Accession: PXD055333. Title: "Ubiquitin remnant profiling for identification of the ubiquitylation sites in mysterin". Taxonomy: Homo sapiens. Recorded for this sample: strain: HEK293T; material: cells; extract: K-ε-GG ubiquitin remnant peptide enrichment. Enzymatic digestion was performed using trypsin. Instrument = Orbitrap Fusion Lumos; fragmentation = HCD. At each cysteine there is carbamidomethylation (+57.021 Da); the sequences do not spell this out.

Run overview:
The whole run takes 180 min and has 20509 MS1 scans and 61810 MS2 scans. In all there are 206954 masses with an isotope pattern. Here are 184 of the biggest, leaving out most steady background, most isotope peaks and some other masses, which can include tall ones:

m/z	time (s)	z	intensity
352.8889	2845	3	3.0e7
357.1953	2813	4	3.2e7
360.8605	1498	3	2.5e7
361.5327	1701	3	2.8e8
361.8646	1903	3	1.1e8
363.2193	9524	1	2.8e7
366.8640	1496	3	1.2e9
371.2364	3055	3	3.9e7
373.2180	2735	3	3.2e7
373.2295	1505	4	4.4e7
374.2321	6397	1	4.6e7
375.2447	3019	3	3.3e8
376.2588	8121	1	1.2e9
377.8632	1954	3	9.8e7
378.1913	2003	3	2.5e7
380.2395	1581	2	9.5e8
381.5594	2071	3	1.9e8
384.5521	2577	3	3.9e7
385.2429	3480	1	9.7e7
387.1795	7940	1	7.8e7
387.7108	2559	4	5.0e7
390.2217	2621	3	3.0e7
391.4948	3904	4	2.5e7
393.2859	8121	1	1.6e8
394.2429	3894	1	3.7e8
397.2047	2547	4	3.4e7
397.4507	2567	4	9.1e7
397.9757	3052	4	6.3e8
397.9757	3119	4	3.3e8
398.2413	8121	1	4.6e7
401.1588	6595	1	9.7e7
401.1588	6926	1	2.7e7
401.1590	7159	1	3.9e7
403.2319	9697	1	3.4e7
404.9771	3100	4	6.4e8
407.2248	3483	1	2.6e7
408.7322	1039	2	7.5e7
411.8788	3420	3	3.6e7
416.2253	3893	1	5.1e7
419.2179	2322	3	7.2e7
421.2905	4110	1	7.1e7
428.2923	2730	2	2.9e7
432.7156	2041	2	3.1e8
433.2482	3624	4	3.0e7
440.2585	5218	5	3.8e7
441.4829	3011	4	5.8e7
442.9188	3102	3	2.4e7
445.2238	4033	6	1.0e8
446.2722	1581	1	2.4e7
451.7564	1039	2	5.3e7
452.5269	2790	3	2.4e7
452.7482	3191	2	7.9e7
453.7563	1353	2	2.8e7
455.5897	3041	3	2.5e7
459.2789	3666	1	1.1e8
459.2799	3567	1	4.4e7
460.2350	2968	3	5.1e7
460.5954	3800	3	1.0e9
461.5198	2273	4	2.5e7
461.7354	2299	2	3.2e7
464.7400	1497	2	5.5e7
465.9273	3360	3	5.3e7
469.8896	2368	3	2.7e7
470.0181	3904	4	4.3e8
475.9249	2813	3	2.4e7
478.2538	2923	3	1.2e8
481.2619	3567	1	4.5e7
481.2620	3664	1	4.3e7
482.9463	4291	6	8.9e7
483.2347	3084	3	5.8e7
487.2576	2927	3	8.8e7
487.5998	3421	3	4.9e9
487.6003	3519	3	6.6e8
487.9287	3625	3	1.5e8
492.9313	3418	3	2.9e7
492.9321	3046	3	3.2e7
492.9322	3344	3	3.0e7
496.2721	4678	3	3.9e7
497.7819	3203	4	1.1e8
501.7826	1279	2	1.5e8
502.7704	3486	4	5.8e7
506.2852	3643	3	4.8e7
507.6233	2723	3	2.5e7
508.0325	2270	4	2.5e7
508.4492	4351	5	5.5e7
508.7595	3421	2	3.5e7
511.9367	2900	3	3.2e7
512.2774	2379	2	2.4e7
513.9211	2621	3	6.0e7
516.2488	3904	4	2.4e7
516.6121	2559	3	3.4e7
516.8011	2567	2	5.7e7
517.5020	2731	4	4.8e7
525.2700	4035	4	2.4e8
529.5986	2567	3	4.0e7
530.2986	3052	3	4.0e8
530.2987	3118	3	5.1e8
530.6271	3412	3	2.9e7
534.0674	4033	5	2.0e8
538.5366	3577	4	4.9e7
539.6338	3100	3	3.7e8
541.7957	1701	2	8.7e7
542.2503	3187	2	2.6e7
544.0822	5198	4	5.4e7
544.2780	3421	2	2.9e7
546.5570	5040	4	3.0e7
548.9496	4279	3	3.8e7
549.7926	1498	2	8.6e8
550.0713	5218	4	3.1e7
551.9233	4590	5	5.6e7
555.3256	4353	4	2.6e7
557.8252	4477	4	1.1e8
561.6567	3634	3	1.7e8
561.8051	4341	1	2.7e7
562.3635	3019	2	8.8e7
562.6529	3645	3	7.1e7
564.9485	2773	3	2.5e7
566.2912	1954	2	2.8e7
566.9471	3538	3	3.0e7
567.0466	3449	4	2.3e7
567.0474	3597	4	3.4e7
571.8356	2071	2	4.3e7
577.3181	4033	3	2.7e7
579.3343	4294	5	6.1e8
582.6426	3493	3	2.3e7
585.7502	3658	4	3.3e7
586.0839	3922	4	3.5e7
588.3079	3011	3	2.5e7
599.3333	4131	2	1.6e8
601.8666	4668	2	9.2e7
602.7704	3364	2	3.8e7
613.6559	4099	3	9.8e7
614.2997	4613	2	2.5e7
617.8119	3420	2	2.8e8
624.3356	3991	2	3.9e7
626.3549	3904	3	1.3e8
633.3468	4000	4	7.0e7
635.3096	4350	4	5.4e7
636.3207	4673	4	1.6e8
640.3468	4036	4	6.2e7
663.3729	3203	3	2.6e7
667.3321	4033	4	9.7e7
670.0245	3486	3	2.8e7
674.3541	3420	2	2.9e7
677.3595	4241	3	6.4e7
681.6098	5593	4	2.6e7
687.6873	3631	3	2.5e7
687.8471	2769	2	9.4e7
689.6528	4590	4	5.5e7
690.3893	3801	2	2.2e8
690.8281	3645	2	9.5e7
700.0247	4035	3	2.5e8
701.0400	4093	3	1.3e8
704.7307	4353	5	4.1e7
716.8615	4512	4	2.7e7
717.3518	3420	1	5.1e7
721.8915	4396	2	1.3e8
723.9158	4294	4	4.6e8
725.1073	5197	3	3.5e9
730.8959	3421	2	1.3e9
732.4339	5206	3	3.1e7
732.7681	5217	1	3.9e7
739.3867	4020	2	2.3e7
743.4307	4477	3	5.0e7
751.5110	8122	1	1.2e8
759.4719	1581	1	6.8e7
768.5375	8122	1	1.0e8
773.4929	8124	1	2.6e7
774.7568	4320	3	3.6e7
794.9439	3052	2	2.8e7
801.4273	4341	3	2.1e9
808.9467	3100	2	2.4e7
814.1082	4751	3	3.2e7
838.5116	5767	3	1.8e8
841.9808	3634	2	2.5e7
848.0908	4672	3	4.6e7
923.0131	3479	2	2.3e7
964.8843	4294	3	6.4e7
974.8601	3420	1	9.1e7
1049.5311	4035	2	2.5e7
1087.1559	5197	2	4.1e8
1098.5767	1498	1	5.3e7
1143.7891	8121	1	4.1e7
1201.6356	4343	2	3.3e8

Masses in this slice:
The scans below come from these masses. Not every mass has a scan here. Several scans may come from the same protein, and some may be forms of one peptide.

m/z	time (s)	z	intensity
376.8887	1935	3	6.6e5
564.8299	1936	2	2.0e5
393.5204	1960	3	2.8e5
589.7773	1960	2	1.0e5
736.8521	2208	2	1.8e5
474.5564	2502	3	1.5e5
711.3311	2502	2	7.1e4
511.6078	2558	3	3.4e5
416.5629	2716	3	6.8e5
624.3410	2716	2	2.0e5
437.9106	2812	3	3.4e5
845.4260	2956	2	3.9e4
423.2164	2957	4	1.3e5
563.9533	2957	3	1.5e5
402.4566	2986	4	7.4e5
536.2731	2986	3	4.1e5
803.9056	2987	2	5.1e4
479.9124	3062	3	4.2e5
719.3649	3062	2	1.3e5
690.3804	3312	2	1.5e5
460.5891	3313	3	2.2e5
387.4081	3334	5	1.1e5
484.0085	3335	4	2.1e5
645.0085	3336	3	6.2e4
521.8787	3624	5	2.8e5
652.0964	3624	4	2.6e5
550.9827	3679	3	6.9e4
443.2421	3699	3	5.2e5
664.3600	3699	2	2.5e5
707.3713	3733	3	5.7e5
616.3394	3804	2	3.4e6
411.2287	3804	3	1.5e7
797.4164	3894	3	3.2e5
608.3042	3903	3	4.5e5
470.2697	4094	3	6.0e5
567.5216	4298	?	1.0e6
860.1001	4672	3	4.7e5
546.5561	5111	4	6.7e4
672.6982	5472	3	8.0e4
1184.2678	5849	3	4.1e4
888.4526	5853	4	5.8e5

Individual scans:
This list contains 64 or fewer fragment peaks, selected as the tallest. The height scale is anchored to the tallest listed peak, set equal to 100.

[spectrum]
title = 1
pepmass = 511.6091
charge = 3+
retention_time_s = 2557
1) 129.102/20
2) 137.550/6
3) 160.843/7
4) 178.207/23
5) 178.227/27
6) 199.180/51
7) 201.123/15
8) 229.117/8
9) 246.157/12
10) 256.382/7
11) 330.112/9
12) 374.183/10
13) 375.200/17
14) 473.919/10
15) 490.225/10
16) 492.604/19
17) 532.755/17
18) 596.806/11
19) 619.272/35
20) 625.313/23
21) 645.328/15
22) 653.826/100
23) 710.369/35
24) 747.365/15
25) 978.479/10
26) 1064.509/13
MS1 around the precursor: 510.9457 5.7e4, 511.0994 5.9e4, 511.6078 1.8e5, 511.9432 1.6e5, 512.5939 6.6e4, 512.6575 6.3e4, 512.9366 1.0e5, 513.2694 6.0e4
Assigned peaks: a2 (199.180), y2 (246.157), y6 2+ (374.183), y3 (375.200), y4 (490.225), y9 2+ (532.755), y5 (619.272), y10 2+ (653.826), y11 2+ (710.369), y6 (747.365), y9 (1064.509)
Candidate: LIK(gg)SMVKEDEAR
Certainty: 0.99

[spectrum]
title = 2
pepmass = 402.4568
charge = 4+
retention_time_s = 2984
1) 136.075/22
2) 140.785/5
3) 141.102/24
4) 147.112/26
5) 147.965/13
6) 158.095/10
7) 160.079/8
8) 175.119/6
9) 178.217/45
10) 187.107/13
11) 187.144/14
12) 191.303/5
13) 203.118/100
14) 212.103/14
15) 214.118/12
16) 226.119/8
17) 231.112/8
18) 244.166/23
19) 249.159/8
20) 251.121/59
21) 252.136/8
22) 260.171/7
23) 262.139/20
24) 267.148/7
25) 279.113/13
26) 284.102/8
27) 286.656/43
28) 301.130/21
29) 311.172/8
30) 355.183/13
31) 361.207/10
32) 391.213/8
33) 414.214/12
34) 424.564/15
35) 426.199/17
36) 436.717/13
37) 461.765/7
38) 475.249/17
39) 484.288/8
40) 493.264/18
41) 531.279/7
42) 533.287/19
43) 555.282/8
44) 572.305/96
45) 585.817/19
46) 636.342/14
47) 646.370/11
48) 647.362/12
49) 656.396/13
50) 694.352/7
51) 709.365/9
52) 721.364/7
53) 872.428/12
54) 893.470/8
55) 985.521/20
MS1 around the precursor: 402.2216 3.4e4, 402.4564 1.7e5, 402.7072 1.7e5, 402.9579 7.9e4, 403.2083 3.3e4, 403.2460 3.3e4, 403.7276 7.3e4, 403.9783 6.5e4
Assigned peaks: Imm-Y (136.075), y1 (147.112), int PN (212.103), int NV (214.118), a2 (251.121), y2 (262.139), b2 (279.113), y5 2+ (286.656), int YH (301.130), int PNV (311.172), y6 2+ (355.183), y3 (361.207), int IYH (414.214), int PNVD (426.199), y7 2+ (436.717), y4 (475.249), y8 2+ (493.264), y5-NH3 (555.282), y5 (572.305), y6 (709.365), y11-H2O 2+ (721.364), y7 (872.428), y8 (985.521)
Candidate: FMTK(gg)IYHPNVDK
Certainty: 0.99

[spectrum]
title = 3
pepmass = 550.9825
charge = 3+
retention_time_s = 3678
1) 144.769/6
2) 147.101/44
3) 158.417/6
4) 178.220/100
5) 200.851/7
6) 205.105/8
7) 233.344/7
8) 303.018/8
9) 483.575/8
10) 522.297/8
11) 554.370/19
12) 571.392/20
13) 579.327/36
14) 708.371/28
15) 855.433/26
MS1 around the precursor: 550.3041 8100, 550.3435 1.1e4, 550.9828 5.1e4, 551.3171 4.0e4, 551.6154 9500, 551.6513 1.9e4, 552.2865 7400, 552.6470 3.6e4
Assigned peaks: y4 (522.297), b6 (554.370), y5 (579.327), y6 (708.371), y7 (855.433)
Candidate: KGLAAIK(gg)FEGAIYR
Certainty: 0.80
Alternatives: K(gg)GLAAIKFEGAIYR 0.10

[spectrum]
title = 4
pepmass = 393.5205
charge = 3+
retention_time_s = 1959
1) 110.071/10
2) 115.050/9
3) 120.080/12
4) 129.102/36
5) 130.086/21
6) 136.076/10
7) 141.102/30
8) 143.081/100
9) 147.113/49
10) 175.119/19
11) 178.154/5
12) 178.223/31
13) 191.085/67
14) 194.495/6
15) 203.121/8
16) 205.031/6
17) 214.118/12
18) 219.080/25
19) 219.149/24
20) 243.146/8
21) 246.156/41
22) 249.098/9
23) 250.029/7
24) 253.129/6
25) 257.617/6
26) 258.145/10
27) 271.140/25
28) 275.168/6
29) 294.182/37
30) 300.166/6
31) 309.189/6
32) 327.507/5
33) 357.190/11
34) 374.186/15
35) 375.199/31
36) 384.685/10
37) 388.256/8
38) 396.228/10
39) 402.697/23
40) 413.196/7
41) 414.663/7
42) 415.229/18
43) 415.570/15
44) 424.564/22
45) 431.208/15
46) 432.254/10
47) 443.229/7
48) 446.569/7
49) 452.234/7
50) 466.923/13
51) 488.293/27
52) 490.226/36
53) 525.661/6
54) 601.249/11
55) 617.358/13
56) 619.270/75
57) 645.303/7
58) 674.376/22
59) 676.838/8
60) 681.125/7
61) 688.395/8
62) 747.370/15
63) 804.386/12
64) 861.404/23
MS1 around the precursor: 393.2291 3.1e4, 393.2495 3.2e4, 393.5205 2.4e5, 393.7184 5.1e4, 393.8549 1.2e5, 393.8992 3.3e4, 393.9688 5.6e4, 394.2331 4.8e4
Against scan 1, the neutral mass is about 354.27 Da lighter. Shared peaks include that scan's y2, y3, y4 and y5.
Assigned peaks: y1 (175.119), a2 (191.085), b2 (219.080), y2 (246.156), y3-H2O (357.190), y3 (375.199), y6 2+ (431.208), y4 (490.226), y5 (619.270), y6 (861.404)
Candidate: SMVK(gg)EDEAR
Certainty: 0.99

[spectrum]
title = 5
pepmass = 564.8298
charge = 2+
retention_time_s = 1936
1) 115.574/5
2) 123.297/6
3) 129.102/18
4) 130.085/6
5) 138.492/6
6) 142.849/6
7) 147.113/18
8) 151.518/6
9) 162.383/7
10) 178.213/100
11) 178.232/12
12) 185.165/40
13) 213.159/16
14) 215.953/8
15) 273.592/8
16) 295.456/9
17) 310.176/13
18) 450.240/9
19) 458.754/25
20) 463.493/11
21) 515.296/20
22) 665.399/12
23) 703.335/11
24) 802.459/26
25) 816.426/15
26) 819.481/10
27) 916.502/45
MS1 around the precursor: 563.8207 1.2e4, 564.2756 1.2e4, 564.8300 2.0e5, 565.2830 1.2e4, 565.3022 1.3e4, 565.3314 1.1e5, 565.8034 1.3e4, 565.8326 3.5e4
Assigned peaks: y1-H2O (129.102), y1-NH3 (130.085), y1 (147.113), a2 (185.165), b2 (213.159), y2 (310.176), y6-NH3 2+ (450.240), y6 2+ (458.754), y7 2+ (515.296), y4 (665.399), y5 (802.459), b6 (819.481), y6 (916.502)
Candidate: VINHK(gg)LYK
Certainty: 0.99

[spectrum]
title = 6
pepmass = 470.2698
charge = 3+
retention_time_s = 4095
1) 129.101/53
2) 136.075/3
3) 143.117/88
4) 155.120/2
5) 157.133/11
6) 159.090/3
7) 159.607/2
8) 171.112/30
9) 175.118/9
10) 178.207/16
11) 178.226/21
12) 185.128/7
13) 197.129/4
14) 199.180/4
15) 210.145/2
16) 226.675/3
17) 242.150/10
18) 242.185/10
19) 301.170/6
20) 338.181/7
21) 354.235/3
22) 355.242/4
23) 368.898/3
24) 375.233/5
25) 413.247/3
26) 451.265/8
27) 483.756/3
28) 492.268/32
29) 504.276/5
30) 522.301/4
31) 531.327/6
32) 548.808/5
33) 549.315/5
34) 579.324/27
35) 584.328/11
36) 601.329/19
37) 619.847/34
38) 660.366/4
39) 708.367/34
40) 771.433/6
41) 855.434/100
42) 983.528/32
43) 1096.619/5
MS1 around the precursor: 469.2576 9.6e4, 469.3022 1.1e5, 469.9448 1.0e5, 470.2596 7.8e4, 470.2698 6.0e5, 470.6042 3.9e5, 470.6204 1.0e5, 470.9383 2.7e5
Assigned peaks: Imm-Y (136.075), a2 (143.117), int LA-CO (157.133), b2 (171.112), y1 (175.118), int LA (185.128), b3 (242.150), int IK (242.185), y2 (338.181), y3 (451.265), y8-NH3 2+ (483.756), y8 2+ (492.268), y4 (522.301), y9 2+ (548.808), y5 (579.324), y10 2+ (584.328), y11 2+ (619.847), y6 (708.367), y7 (855.434), y8 (983.528), y9 (1096.619)
Candidate: GLAAIKFEGAIYR
Certainty: 0.99

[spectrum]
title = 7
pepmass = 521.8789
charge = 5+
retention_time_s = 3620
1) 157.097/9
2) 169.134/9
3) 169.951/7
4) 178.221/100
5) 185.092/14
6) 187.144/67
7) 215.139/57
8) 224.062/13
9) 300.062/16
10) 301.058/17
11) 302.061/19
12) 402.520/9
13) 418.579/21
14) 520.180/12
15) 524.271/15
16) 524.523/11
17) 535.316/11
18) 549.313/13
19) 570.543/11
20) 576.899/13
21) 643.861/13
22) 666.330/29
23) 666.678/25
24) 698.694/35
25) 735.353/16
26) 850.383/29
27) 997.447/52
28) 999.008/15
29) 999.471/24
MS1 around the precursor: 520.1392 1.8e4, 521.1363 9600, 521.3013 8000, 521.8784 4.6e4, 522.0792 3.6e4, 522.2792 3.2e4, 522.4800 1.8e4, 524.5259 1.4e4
Assigned peaks: int PS-CO (157.097), int PS (185.092), a2 (187.144), b2 (215.139), y17 3+ (698.694), y6 (735.353), y7 (850.383), y8 (997.447), y16 2+ (999.008)
Candidate: TLIPSPPPRPK(gg)NPVFDDEEKSK
Certainty: 0.90

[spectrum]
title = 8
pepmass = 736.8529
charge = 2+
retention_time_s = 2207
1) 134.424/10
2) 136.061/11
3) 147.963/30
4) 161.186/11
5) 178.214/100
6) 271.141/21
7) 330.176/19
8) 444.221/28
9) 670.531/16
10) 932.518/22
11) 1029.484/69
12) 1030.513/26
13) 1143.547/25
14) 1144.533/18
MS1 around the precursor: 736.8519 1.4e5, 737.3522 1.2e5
Assigned peaks: b2 (330.176), b3 (444.221), y9 (1029.484), y10 (1143.547)
Candidate: SK(gg)NPDDLQEANK
Certainty: 0.60
Alternatives: something else 0.40

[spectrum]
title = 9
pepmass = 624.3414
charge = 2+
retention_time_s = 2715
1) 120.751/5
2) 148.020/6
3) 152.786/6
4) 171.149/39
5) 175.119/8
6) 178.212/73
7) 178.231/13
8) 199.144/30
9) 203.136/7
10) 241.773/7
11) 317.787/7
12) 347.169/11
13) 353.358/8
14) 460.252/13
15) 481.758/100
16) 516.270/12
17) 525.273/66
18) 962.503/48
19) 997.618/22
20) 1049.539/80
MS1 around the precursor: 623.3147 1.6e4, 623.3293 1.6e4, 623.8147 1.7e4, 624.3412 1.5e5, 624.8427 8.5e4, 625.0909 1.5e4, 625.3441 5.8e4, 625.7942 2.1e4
Assigned peaks: a2 (171.149), y1 (175.119), b2 (199.144), y3 (347.169), y4 (460.252), y7 2+ (481.758), y8-H2O 2+ (516.270), y8 2+ (525.273), y7 (962.503), y8 (1049.539)
Candidate: VVSPK(gg)YLGDR
Certainty: 0.99

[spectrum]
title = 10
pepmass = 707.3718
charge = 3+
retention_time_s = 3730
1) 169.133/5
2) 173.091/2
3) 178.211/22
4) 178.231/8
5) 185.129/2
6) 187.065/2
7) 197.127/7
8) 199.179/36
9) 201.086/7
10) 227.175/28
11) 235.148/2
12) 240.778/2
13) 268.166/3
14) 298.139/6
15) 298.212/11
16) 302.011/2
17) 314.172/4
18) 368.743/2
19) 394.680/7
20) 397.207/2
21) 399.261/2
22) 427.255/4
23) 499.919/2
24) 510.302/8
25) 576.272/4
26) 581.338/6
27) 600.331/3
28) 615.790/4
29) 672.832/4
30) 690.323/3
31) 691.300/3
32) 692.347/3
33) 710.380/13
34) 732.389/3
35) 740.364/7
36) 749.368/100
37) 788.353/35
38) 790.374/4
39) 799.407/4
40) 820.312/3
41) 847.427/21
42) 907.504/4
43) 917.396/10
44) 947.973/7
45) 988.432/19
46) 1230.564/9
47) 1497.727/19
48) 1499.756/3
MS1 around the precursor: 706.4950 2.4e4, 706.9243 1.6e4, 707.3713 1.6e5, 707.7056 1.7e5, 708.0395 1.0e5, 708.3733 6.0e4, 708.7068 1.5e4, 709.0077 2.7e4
Assigned peaks: int PV-CO (169.133), int AE-CO (173.091), int LA (185.129), int PV (197.127), a2 (199.179), int AE (201.086), b2 (227.175), int PGI (268.166), int AEP (298.139), b3 (298.212), int LAE (314.172), y7 2+ (394.680), int AEPV (397.207), a4 (399.261), b4 (427.255), int PGIK(gg) (510.302), y5 (576.272), int PGIK(gg)A (581.338), y10 2+ (615.790), y6 (691.300), int PGIK(gg)AE (710.380), y13-H2O 2+ (740.364), y13 2+ (749.368), y7 (788.353), y15 2+ (847.427), y8 (917.396), y9 (988.432), y10 (1230.564), y13 (1497.727)
Candidate: LLAEPVPGIK(gg)AEPDESNAR
Certainty: 0.99

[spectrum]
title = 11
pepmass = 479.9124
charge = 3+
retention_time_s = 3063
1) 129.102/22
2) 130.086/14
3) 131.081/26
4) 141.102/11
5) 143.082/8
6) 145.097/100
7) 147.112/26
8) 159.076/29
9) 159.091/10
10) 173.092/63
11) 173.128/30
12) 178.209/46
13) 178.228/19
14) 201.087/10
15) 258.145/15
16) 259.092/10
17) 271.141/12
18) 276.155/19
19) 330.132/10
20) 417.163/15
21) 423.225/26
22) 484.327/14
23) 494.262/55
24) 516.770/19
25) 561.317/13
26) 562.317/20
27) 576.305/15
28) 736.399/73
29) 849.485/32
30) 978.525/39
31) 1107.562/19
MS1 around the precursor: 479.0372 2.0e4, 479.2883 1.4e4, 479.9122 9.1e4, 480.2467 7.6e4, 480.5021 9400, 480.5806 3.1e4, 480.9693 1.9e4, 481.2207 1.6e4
Assigned peaks: y1-H2O (129.102), y1-NH3 (130.086), int AS-CO (131.081), a2 (145.097), y1 (147.112), int AS (159.076), b2 (173.092), int AE (201.087), y2-H2O (258.145), int EE (259.092), y2 (276.155), int AEE (330.132), int SAEE (417.163), y3 (423.225), y4 (494.262), y5 (736.399), y6 (849.485), y7 (978.525), y8 (1107.562)
Candidate: TASAEEIK(gg)AFEK
Certainty: 0.99

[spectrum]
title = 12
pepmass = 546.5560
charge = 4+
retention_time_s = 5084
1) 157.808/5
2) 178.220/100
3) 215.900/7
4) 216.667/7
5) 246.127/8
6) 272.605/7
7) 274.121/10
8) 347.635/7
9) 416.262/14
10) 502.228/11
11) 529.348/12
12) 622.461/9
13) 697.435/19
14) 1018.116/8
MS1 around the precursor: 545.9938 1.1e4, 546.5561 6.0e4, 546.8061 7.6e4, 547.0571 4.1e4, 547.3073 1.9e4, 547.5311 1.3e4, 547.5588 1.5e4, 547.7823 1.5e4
Assigned peaks: a2 (246.127), b2 (274.121), y3 (416.262), b4 (502.228), y4 (529.348), y6 (697.435)
Candidate: ICLDILKDK(gg)WSPALQIR
Certainty: 0.50
Alternatives: ICLDILK(gg)DKWSPALQIR 0.40

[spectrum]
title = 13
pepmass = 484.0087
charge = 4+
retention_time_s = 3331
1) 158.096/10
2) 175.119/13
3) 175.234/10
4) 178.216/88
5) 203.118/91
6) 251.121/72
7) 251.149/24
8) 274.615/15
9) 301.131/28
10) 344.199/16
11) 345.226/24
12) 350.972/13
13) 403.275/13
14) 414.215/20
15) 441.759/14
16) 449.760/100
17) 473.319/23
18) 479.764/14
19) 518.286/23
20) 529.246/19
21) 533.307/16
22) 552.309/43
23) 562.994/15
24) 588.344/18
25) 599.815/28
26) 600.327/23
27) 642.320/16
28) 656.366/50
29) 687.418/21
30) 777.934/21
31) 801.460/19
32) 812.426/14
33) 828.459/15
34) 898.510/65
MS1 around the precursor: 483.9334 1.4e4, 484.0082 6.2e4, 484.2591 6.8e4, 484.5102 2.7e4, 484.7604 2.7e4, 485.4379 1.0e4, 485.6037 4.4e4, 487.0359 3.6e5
Compared with scan 2, the neutral mass is about 326.21 Da heavier. Shifted by that mass: that scan's y1 to 473.319 (y4 here), y2 to 588.344 (y5 here), y3 to 687.418 (y6 here), y4 to 801.460 (y7 here), y5 to 898.510 (y8 here).
Assigned peaks: y1 (175.119), a2 (251.121), int YH (301.131), y3 (345.226), int IYH (414.215), y8 2+ (449.760), y4 (473.319), y9 2+ (518.286), y13 3+ (552.309), y5 (588.344), y10 2+ (599.815), y11 2+ (656.366), y6 (687.418), y7 (801.460), y8 (898.510)
Candidate: FMTK(gg)IYHPNVDKLGR
Certainty: 0.99

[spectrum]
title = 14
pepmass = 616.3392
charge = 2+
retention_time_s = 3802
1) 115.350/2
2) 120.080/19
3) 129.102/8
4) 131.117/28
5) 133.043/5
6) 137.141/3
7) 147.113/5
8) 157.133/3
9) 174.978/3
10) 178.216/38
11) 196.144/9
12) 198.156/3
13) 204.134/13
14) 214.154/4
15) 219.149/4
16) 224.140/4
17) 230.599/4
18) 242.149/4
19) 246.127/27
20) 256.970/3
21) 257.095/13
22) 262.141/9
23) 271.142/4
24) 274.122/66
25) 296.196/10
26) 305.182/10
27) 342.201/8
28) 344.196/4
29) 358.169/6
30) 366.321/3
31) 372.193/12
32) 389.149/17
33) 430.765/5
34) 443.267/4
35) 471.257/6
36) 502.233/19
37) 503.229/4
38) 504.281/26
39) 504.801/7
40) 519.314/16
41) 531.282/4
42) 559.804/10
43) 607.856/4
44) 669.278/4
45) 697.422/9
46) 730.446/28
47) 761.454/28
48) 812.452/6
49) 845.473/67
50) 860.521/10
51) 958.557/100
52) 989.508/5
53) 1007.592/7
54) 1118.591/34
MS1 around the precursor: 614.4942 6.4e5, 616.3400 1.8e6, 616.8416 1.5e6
Assigned peaks: y1-H2O (129.102), Imm-C(cam) (133.043), y1 (147.113), a2 (246.127), y2 (262.141), b2 (274.122), int LDI (342.201), int CLD (389.149), int LK(gg)D (471.257), b4 (502.233), y3 (504.281), y8 2+ (559.804), y5 (730.446), y6 (845.473), y7 (958.557), y8 (1118.591)
Candidate: ICLDILK(gg)DK
Certainty: 0.99

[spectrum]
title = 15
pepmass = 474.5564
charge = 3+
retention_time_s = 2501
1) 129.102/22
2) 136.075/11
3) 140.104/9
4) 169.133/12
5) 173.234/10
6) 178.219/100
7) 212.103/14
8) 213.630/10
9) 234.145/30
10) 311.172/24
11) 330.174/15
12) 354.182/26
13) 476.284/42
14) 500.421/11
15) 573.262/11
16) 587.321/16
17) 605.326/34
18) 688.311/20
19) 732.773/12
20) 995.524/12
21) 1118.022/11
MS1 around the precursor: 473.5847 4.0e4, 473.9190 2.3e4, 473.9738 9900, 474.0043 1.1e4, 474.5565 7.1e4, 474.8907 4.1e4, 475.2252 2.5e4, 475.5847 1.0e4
Assigned peaks: y1-H2O (129.102), b2 (212.103), y2 (234.145), b3 (311.172), y3 (476.284), b5 (573.262), y4 (605.326)
Candidate: NPVFDDEEK(gg)SK
Certainty: 0.99

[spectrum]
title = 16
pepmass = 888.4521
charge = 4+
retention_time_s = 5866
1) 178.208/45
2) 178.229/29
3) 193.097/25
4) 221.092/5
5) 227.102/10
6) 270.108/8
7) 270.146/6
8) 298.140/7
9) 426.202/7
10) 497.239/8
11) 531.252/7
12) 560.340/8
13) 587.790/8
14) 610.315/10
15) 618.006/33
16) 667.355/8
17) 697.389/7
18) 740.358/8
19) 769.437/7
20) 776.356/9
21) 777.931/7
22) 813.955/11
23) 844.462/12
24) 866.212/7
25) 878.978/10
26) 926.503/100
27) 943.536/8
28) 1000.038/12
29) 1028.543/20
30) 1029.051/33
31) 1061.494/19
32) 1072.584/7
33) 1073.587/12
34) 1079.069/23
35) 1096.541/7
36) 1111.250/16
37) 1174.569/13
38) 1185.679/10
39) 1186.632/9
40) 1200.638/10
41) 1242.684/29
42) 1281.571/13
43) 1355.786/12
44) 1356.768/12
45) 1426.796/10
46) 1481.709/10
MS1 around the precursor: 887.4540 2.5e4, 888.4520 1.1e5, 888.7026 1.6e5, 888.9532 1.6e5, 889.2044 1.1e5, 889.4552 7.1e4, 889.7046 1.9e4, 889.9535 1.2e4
Assigned peaks: a2 (193.097), b2 (221.092), int PE (227.102), int PGD (270.108), int PEA (298.140), int PEAQA (497.239), y6 (560.340), int PEAQAL (610.315), y18 3+ (618.006), y7 (697.389), y15-NH3 2+ (769.437), int PGDYTK(gg) (776.356), y15 2+ (777.931), y8 (844.462), y18 2+ (926.503), y9 (943.536), y19 2+ (1000.038), y20 2+ (1028.543), y20 2+ isotope (1029.051), y10 (1072.584), y21 2+ (1079.069), b22-H2O 2+ (1174.569), y11 (1185.679), y12 (1242.684), b11 (1281.571), y13 (1355.786), y14 (1426.796)
Candidate: GYPGDYTK(gg)GVEITGFPEAQALGLEVFHAGTALK
Certainty: 0.99

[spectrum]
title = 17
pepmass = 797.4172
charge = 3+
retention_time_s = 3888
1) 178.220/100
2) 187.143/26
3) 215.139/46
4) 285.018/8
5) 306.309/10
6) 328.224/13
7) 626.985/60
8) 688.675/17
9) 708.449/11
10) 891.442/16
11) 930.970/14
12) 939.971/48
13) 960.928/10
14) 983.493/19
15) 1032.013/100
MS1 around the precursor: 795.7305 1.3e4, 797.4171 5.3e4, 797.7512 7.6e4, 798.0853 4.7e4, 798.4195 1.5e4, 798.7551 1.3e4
Assigned peaks: a2 (187.143), b2 (215.139), b3 (328.224), y14 2+ (891.442), y15-H2O 2+ (930.970), y15 2+ (939.971), y16 2+ (983.493), y17 2+ (1032.013)
Candidate: TLIPSPPPRPK(gg)NPVFDDEEK
Certainty: 0.75
Alternatives: TLIPSPPPRPKNPVFDDEEK(gg) 0.15

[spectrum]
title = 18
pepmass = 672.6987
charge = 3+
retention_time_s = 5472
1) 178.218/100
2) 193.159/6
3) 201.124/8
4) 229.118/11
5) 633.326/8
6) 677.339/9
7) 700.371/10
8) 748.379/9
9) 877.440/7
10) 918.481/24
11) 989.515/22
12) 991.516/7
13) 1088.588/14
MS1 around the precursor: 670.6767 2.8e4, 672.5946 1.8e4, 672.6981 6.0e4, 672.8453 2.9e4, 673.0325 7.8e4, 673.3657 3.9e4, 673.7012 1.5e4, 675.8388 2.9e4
Assigned peaks: a2 (201.124), b2 (229.118), y5 (677.339), y6 (748.379), y8 (918.481), y9 (989.515), y10 (1088.588)
Candidate: LDLSVTEAVVAGIAK(gg)ACGK
Certainty: 0.90

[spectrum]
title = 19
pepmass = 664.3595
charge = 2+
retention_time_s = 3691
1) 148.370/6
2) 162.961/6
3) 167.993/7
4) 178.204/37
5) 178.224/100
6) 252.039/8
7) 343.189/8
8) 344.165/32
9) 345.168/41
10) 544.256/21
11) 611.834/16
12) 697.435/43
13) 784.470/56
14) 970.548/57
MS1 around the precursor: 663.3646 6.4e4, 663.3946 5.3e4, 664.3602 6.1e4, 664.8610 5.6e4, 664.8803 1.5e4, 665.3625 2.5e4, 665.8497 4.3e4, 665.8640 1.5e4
Assigned peaks: b3 (544.256), y6 (697.435), y7 (784.470), y8 (970.548)
Candidate: DK(gg)WSPALQIR
Certainty: 0.90

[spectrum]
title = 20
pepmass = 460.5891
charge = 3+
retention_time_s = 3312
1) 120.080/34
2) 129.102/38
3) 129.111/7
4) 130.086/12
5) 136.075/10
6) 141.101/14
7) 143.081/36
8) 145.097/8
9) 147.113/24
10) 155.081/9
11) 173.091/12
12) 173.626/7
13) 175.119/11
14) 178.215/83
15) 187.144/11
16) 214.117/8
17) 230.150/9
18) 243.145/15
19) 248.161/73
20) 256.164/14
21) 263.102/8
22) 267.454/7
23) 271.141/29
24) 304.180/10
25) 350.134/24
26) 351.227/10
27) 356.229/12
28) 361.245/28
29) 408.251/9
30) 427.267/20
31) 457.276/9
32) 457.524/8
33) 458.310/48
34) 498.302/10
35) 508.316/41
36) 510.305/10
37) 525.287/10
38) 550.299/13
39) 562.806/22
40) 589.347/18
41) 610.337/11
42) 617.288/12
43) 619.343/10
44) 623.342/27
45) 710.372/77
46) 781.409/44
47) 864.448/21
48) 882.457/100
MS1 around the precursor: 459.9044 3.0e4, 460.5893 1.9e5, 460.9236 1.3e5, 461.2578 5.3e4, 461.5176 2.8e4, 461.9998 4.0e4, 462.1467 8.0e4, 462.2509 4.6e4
Assigned peaks: Imm-F (120.080), y1-H2O (129.102), y1-NH3 (130.086), b2 (143.081), int TA-CO (145.097), y1 (147.113), int TA-H2O (155.081), int TA (173.091), y2-H2O (230.150), y2 (248.161), b3 (256.164), int DF (263.102), int SDF (350.134), int LK(gg) (356.229), y3 (361.245), int ALK(gg) (427.267), int LK(gg)T (457.276), b4 (498.302), y4 (508.316), y9 2+ (562.806), y10-H2O 2+ (610.337), y10 2+ (619.343), y5 (623.342), y6 (710.372), y7 (781.409), y8-H2O (864.448), y8 (882.457)
Candidate: AALK(gg)TASDFITK
Certainty: 0.99

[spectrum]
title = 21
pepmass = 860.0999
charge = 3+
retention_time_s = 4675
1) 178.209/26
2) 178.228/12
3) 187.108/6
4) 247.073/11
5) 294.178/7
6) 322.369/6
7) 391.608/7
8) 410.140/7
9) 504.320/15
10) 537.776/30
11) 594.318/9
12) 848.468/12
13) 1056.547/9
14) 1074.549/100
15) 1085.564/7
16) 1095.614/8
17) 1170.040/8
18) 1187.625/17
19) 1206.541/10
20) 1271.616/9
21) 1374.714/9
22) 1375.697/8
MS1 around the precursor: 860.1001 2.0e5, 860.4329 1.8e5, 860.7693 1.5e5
Assigned peaks: int VS (187.108), b2 (247.073), y2 (294.178), b3 (410.140), y4 (504.320), y10 2+ (537.776), y11 2+ (594.318), y8 (848.468), y10-H2O (1056.547), y10 (1074.549), y11 (1187.625)
Candidate: MDYPK(gg)QTQVSVLPEGGETPLFK
Certainty: 0.90

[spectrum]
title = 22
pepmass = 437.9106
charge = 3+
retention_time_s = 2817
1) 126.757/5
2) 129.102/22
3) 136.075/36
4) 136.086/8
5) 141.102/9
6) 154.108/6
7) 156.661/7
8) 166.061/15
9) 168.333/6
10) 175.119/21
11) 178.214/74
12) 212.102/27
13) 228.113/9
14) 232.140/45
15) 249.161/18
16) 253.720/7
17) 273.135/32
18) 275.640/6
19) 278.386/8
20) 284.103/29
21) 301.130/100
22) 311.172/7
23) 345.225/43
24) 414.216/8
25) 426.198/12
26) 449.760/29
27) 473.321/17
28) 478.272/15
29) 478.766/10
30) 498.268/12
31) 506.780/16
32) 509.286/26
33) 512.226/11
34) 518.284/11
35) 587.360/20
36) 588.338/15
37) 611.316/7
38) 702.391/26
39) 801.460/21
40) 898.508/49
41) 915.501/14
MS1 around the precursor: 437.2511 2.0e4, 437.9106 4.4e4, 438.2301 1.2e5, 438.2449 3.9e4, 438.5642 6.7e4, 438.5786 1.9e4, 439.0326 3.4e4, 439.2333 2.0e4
Compared with scan 13, the neutral mass is about 621.30 Da lighter. Recurring here: scan 13's y1, y3, y4, y5, y7, y8, y8 2+ and y9 2+.
Assigned peaks: Imm-Y (136.075), y1 (175.119), y2 (232.140), a2 (249.161), int PNV (311.172), y3 (345.225), b3 (414.216), int PNVD (426.198), y8 2+ (449.760), y4 (473.321), y9-H2O 2+ (509.286), int YHPN (512.226), y9 2+ (518.284), y5 (588.338), y7 (801.460), y8 (898.508)
Candidate: IYHPNVDKLGR
Certainty: 0.98

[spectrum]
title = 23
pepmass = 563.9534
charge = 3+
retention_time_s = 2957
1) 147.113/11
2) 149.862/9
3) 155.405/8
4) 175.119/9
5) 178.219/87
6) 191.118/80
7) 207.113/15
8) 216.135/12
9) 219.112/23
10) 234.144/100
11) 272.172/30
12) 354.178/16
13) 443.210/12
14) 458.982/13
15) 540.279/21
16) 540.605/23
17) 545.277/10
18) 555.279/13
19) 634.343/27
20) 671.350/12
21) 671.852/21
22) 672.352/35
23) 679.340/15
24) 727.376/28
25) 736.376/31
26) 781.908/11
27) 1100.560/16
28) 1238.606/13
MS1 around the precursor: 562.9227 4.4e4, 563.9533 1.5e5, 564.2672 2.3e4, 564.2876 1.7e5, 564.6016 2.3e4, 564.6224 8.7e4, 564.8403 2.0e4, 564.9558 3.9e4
Assigned peaks: y1 (147.113), a2 (191.118), y2-H2O (216.135), b2 (219.112), y2 (234.144), y13 3+ (540.279), b9-H2O 2+ (555.279), y6 (634.343), b11 2+ (671.350), y11 2+ (671.852), y12-H2O 2+ (727.376), y12 2+ (736.376), y10 (1100.560)
Candidate: AFEK(gg)ELSHATIDSK
Certainty: 0.99

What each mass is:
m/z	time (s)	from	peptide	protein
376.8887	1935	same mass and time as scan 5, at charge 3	VINHK(gg)LYK	GART
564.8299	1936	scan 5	VINHK(gg)LYK	GART
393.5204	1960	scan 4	SMVK(gg)EDEAR	GGA3
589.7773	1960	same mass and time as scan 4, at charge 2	SMVK(gg)EDEAR	GGA3
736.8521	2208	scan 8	SK(gg)NPDDLQEANK (uncertain)	GGA3, if the peptide is right
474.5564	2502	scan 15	NPVFDDEEK(gg)SK	GGA3
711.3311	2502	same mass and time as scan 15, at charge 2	NPVFDDEEK(gg)SK	GGA3
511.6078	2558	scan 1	LIK(gg)SMVKEDEAR	GGA3
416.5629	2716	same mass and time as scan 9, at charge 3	VVSPK(gg)YLGDR	GGA3
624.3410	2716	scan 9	VVSPK(gg)YLGDR	GGA3
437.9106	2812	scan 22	IYHPNVDKLGR	UBE2N
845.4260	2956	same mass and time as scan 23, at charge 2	AFEK(gg)ELSHATIDSK	PLAA
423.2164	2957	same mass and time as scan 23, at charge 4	AFEK(gg)ELSHATIDSK	PLAA
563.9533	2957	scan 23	AFEK(gg)ELSHATIDSK	PLAA
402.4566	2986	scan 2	FMTK(gg)IYHPNVDK	UBE2N (or a close relative)
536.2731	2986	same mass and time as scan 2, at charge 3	FMTK(gg)IYHPNVDK	UBE2N (or a close relative)
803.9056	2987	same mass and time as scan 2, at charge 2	FMTK(gg)IYHPNVDK	UBE2N (or a close relative)
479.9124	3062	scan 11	TASAEEIK(gg)AFEK	PLAA
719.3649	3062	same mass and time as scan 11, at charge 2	TASAEEIK(gg)AFEK	PLAA
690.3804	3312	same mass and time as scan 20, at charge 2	AALK(gg)TASDFITK	GSN
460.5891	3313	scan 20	AALK(gg)TASDFITK	GSN
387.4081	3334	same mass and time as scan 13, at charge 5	FMTK(gg)IYHPNVDKLGR	UBE2N
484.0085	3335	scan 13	FMTK(gg)IYHPNVDKLGR	UBE2N
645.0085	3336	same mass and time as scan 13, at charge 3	FMTK(gg)IYHPNVDKLGR	UBE2N
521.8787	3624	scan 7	TLIPSPPPRPK(gg)NPVFDDEEKSK	GGA3
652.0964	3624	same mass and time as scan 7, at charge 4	TLIPSPPPRPK(gg)NPVFDDEEKSK	GGA3
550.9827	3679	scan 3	KGLAAIK(gg)FEGAIYR (site uncertain)	GART
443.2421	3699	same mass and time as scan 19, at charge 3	DK(gg)WSPALQIR	UBE2N (or a close relative)
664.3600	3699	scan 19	DK(gg)WSPALQIR	UBE2N (or a close relative)
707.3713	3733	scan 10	LLAEPVPGIK(gg)AEPDESNAR	UBE2N (or a close relative)
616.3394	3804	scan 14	ICLDILK(gg)DK	UBE2N
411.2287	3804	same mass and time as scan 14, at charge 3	ICLDILK(gg)DK	UBE2N
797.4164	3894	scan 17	TLIPSPPPRPK(gg)NPVFDDEEK (site uncertain)	GGA3
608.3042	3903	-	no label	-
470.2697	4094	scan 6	GLAAIKFEGAIYR	GART
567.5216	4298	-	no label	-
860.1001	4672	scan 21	MDYPK(gg)QTQVSVLPEGGETPLFK	GSN
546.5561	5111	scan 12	ICLDILKDK(gg)WSPALQIR (site uncertain)	UBE2N
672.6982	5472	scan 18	LDLSVTEAVVAGIAK(gg)ACGK	GART
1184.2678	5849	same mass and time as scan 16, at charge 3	GYPGDYTK(gg)GVEITGFPEAQALGLEVFHAGTALK	GART
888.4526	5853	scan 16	GYPGDYTK(gg)GVEITGFPEAQALGLEVFHAGTALK	GART

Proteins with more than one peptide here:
- Scans 1, 4, 7, 9, 15 and 17: 6 peptides of ADP-ribosylation factor-binding protein GGA3 (GGA3, Q9NZ52). These scans cover residues 96-105, 155-176 and 196-207 of its 723 residues. Scan 8 may belong here too.
- Scans 2, 10, 12, 13, 14, 19 and 22: 7 peptides of Ubiquitin-conjugating enzyme E2 N (UBE2N, P61088). These scans cover residues 15-33 and 71-102 of its 152 residues. 3 of the peptides could also come from a close relative.
- Scans 3, 5, 6, 16 and 18: 5 peptides of Trifunctional purine biosynthetic protein adenosine-3 (GART, P22102). These scans cover residues 343-375, 405-418, 543-561 and 862-869 of its 1010 residues.
- Scans 11 and 23: 2 peptides of Phospholipase A-2-activating protein (PLAA, Q9Y263). These scans cover residues 304-325 of its 795 residues.
- Scans 20 and 21: 2 peptides of Gelsolin (GSN, P06396). These scans cover residues 357-390 of its 782 residues.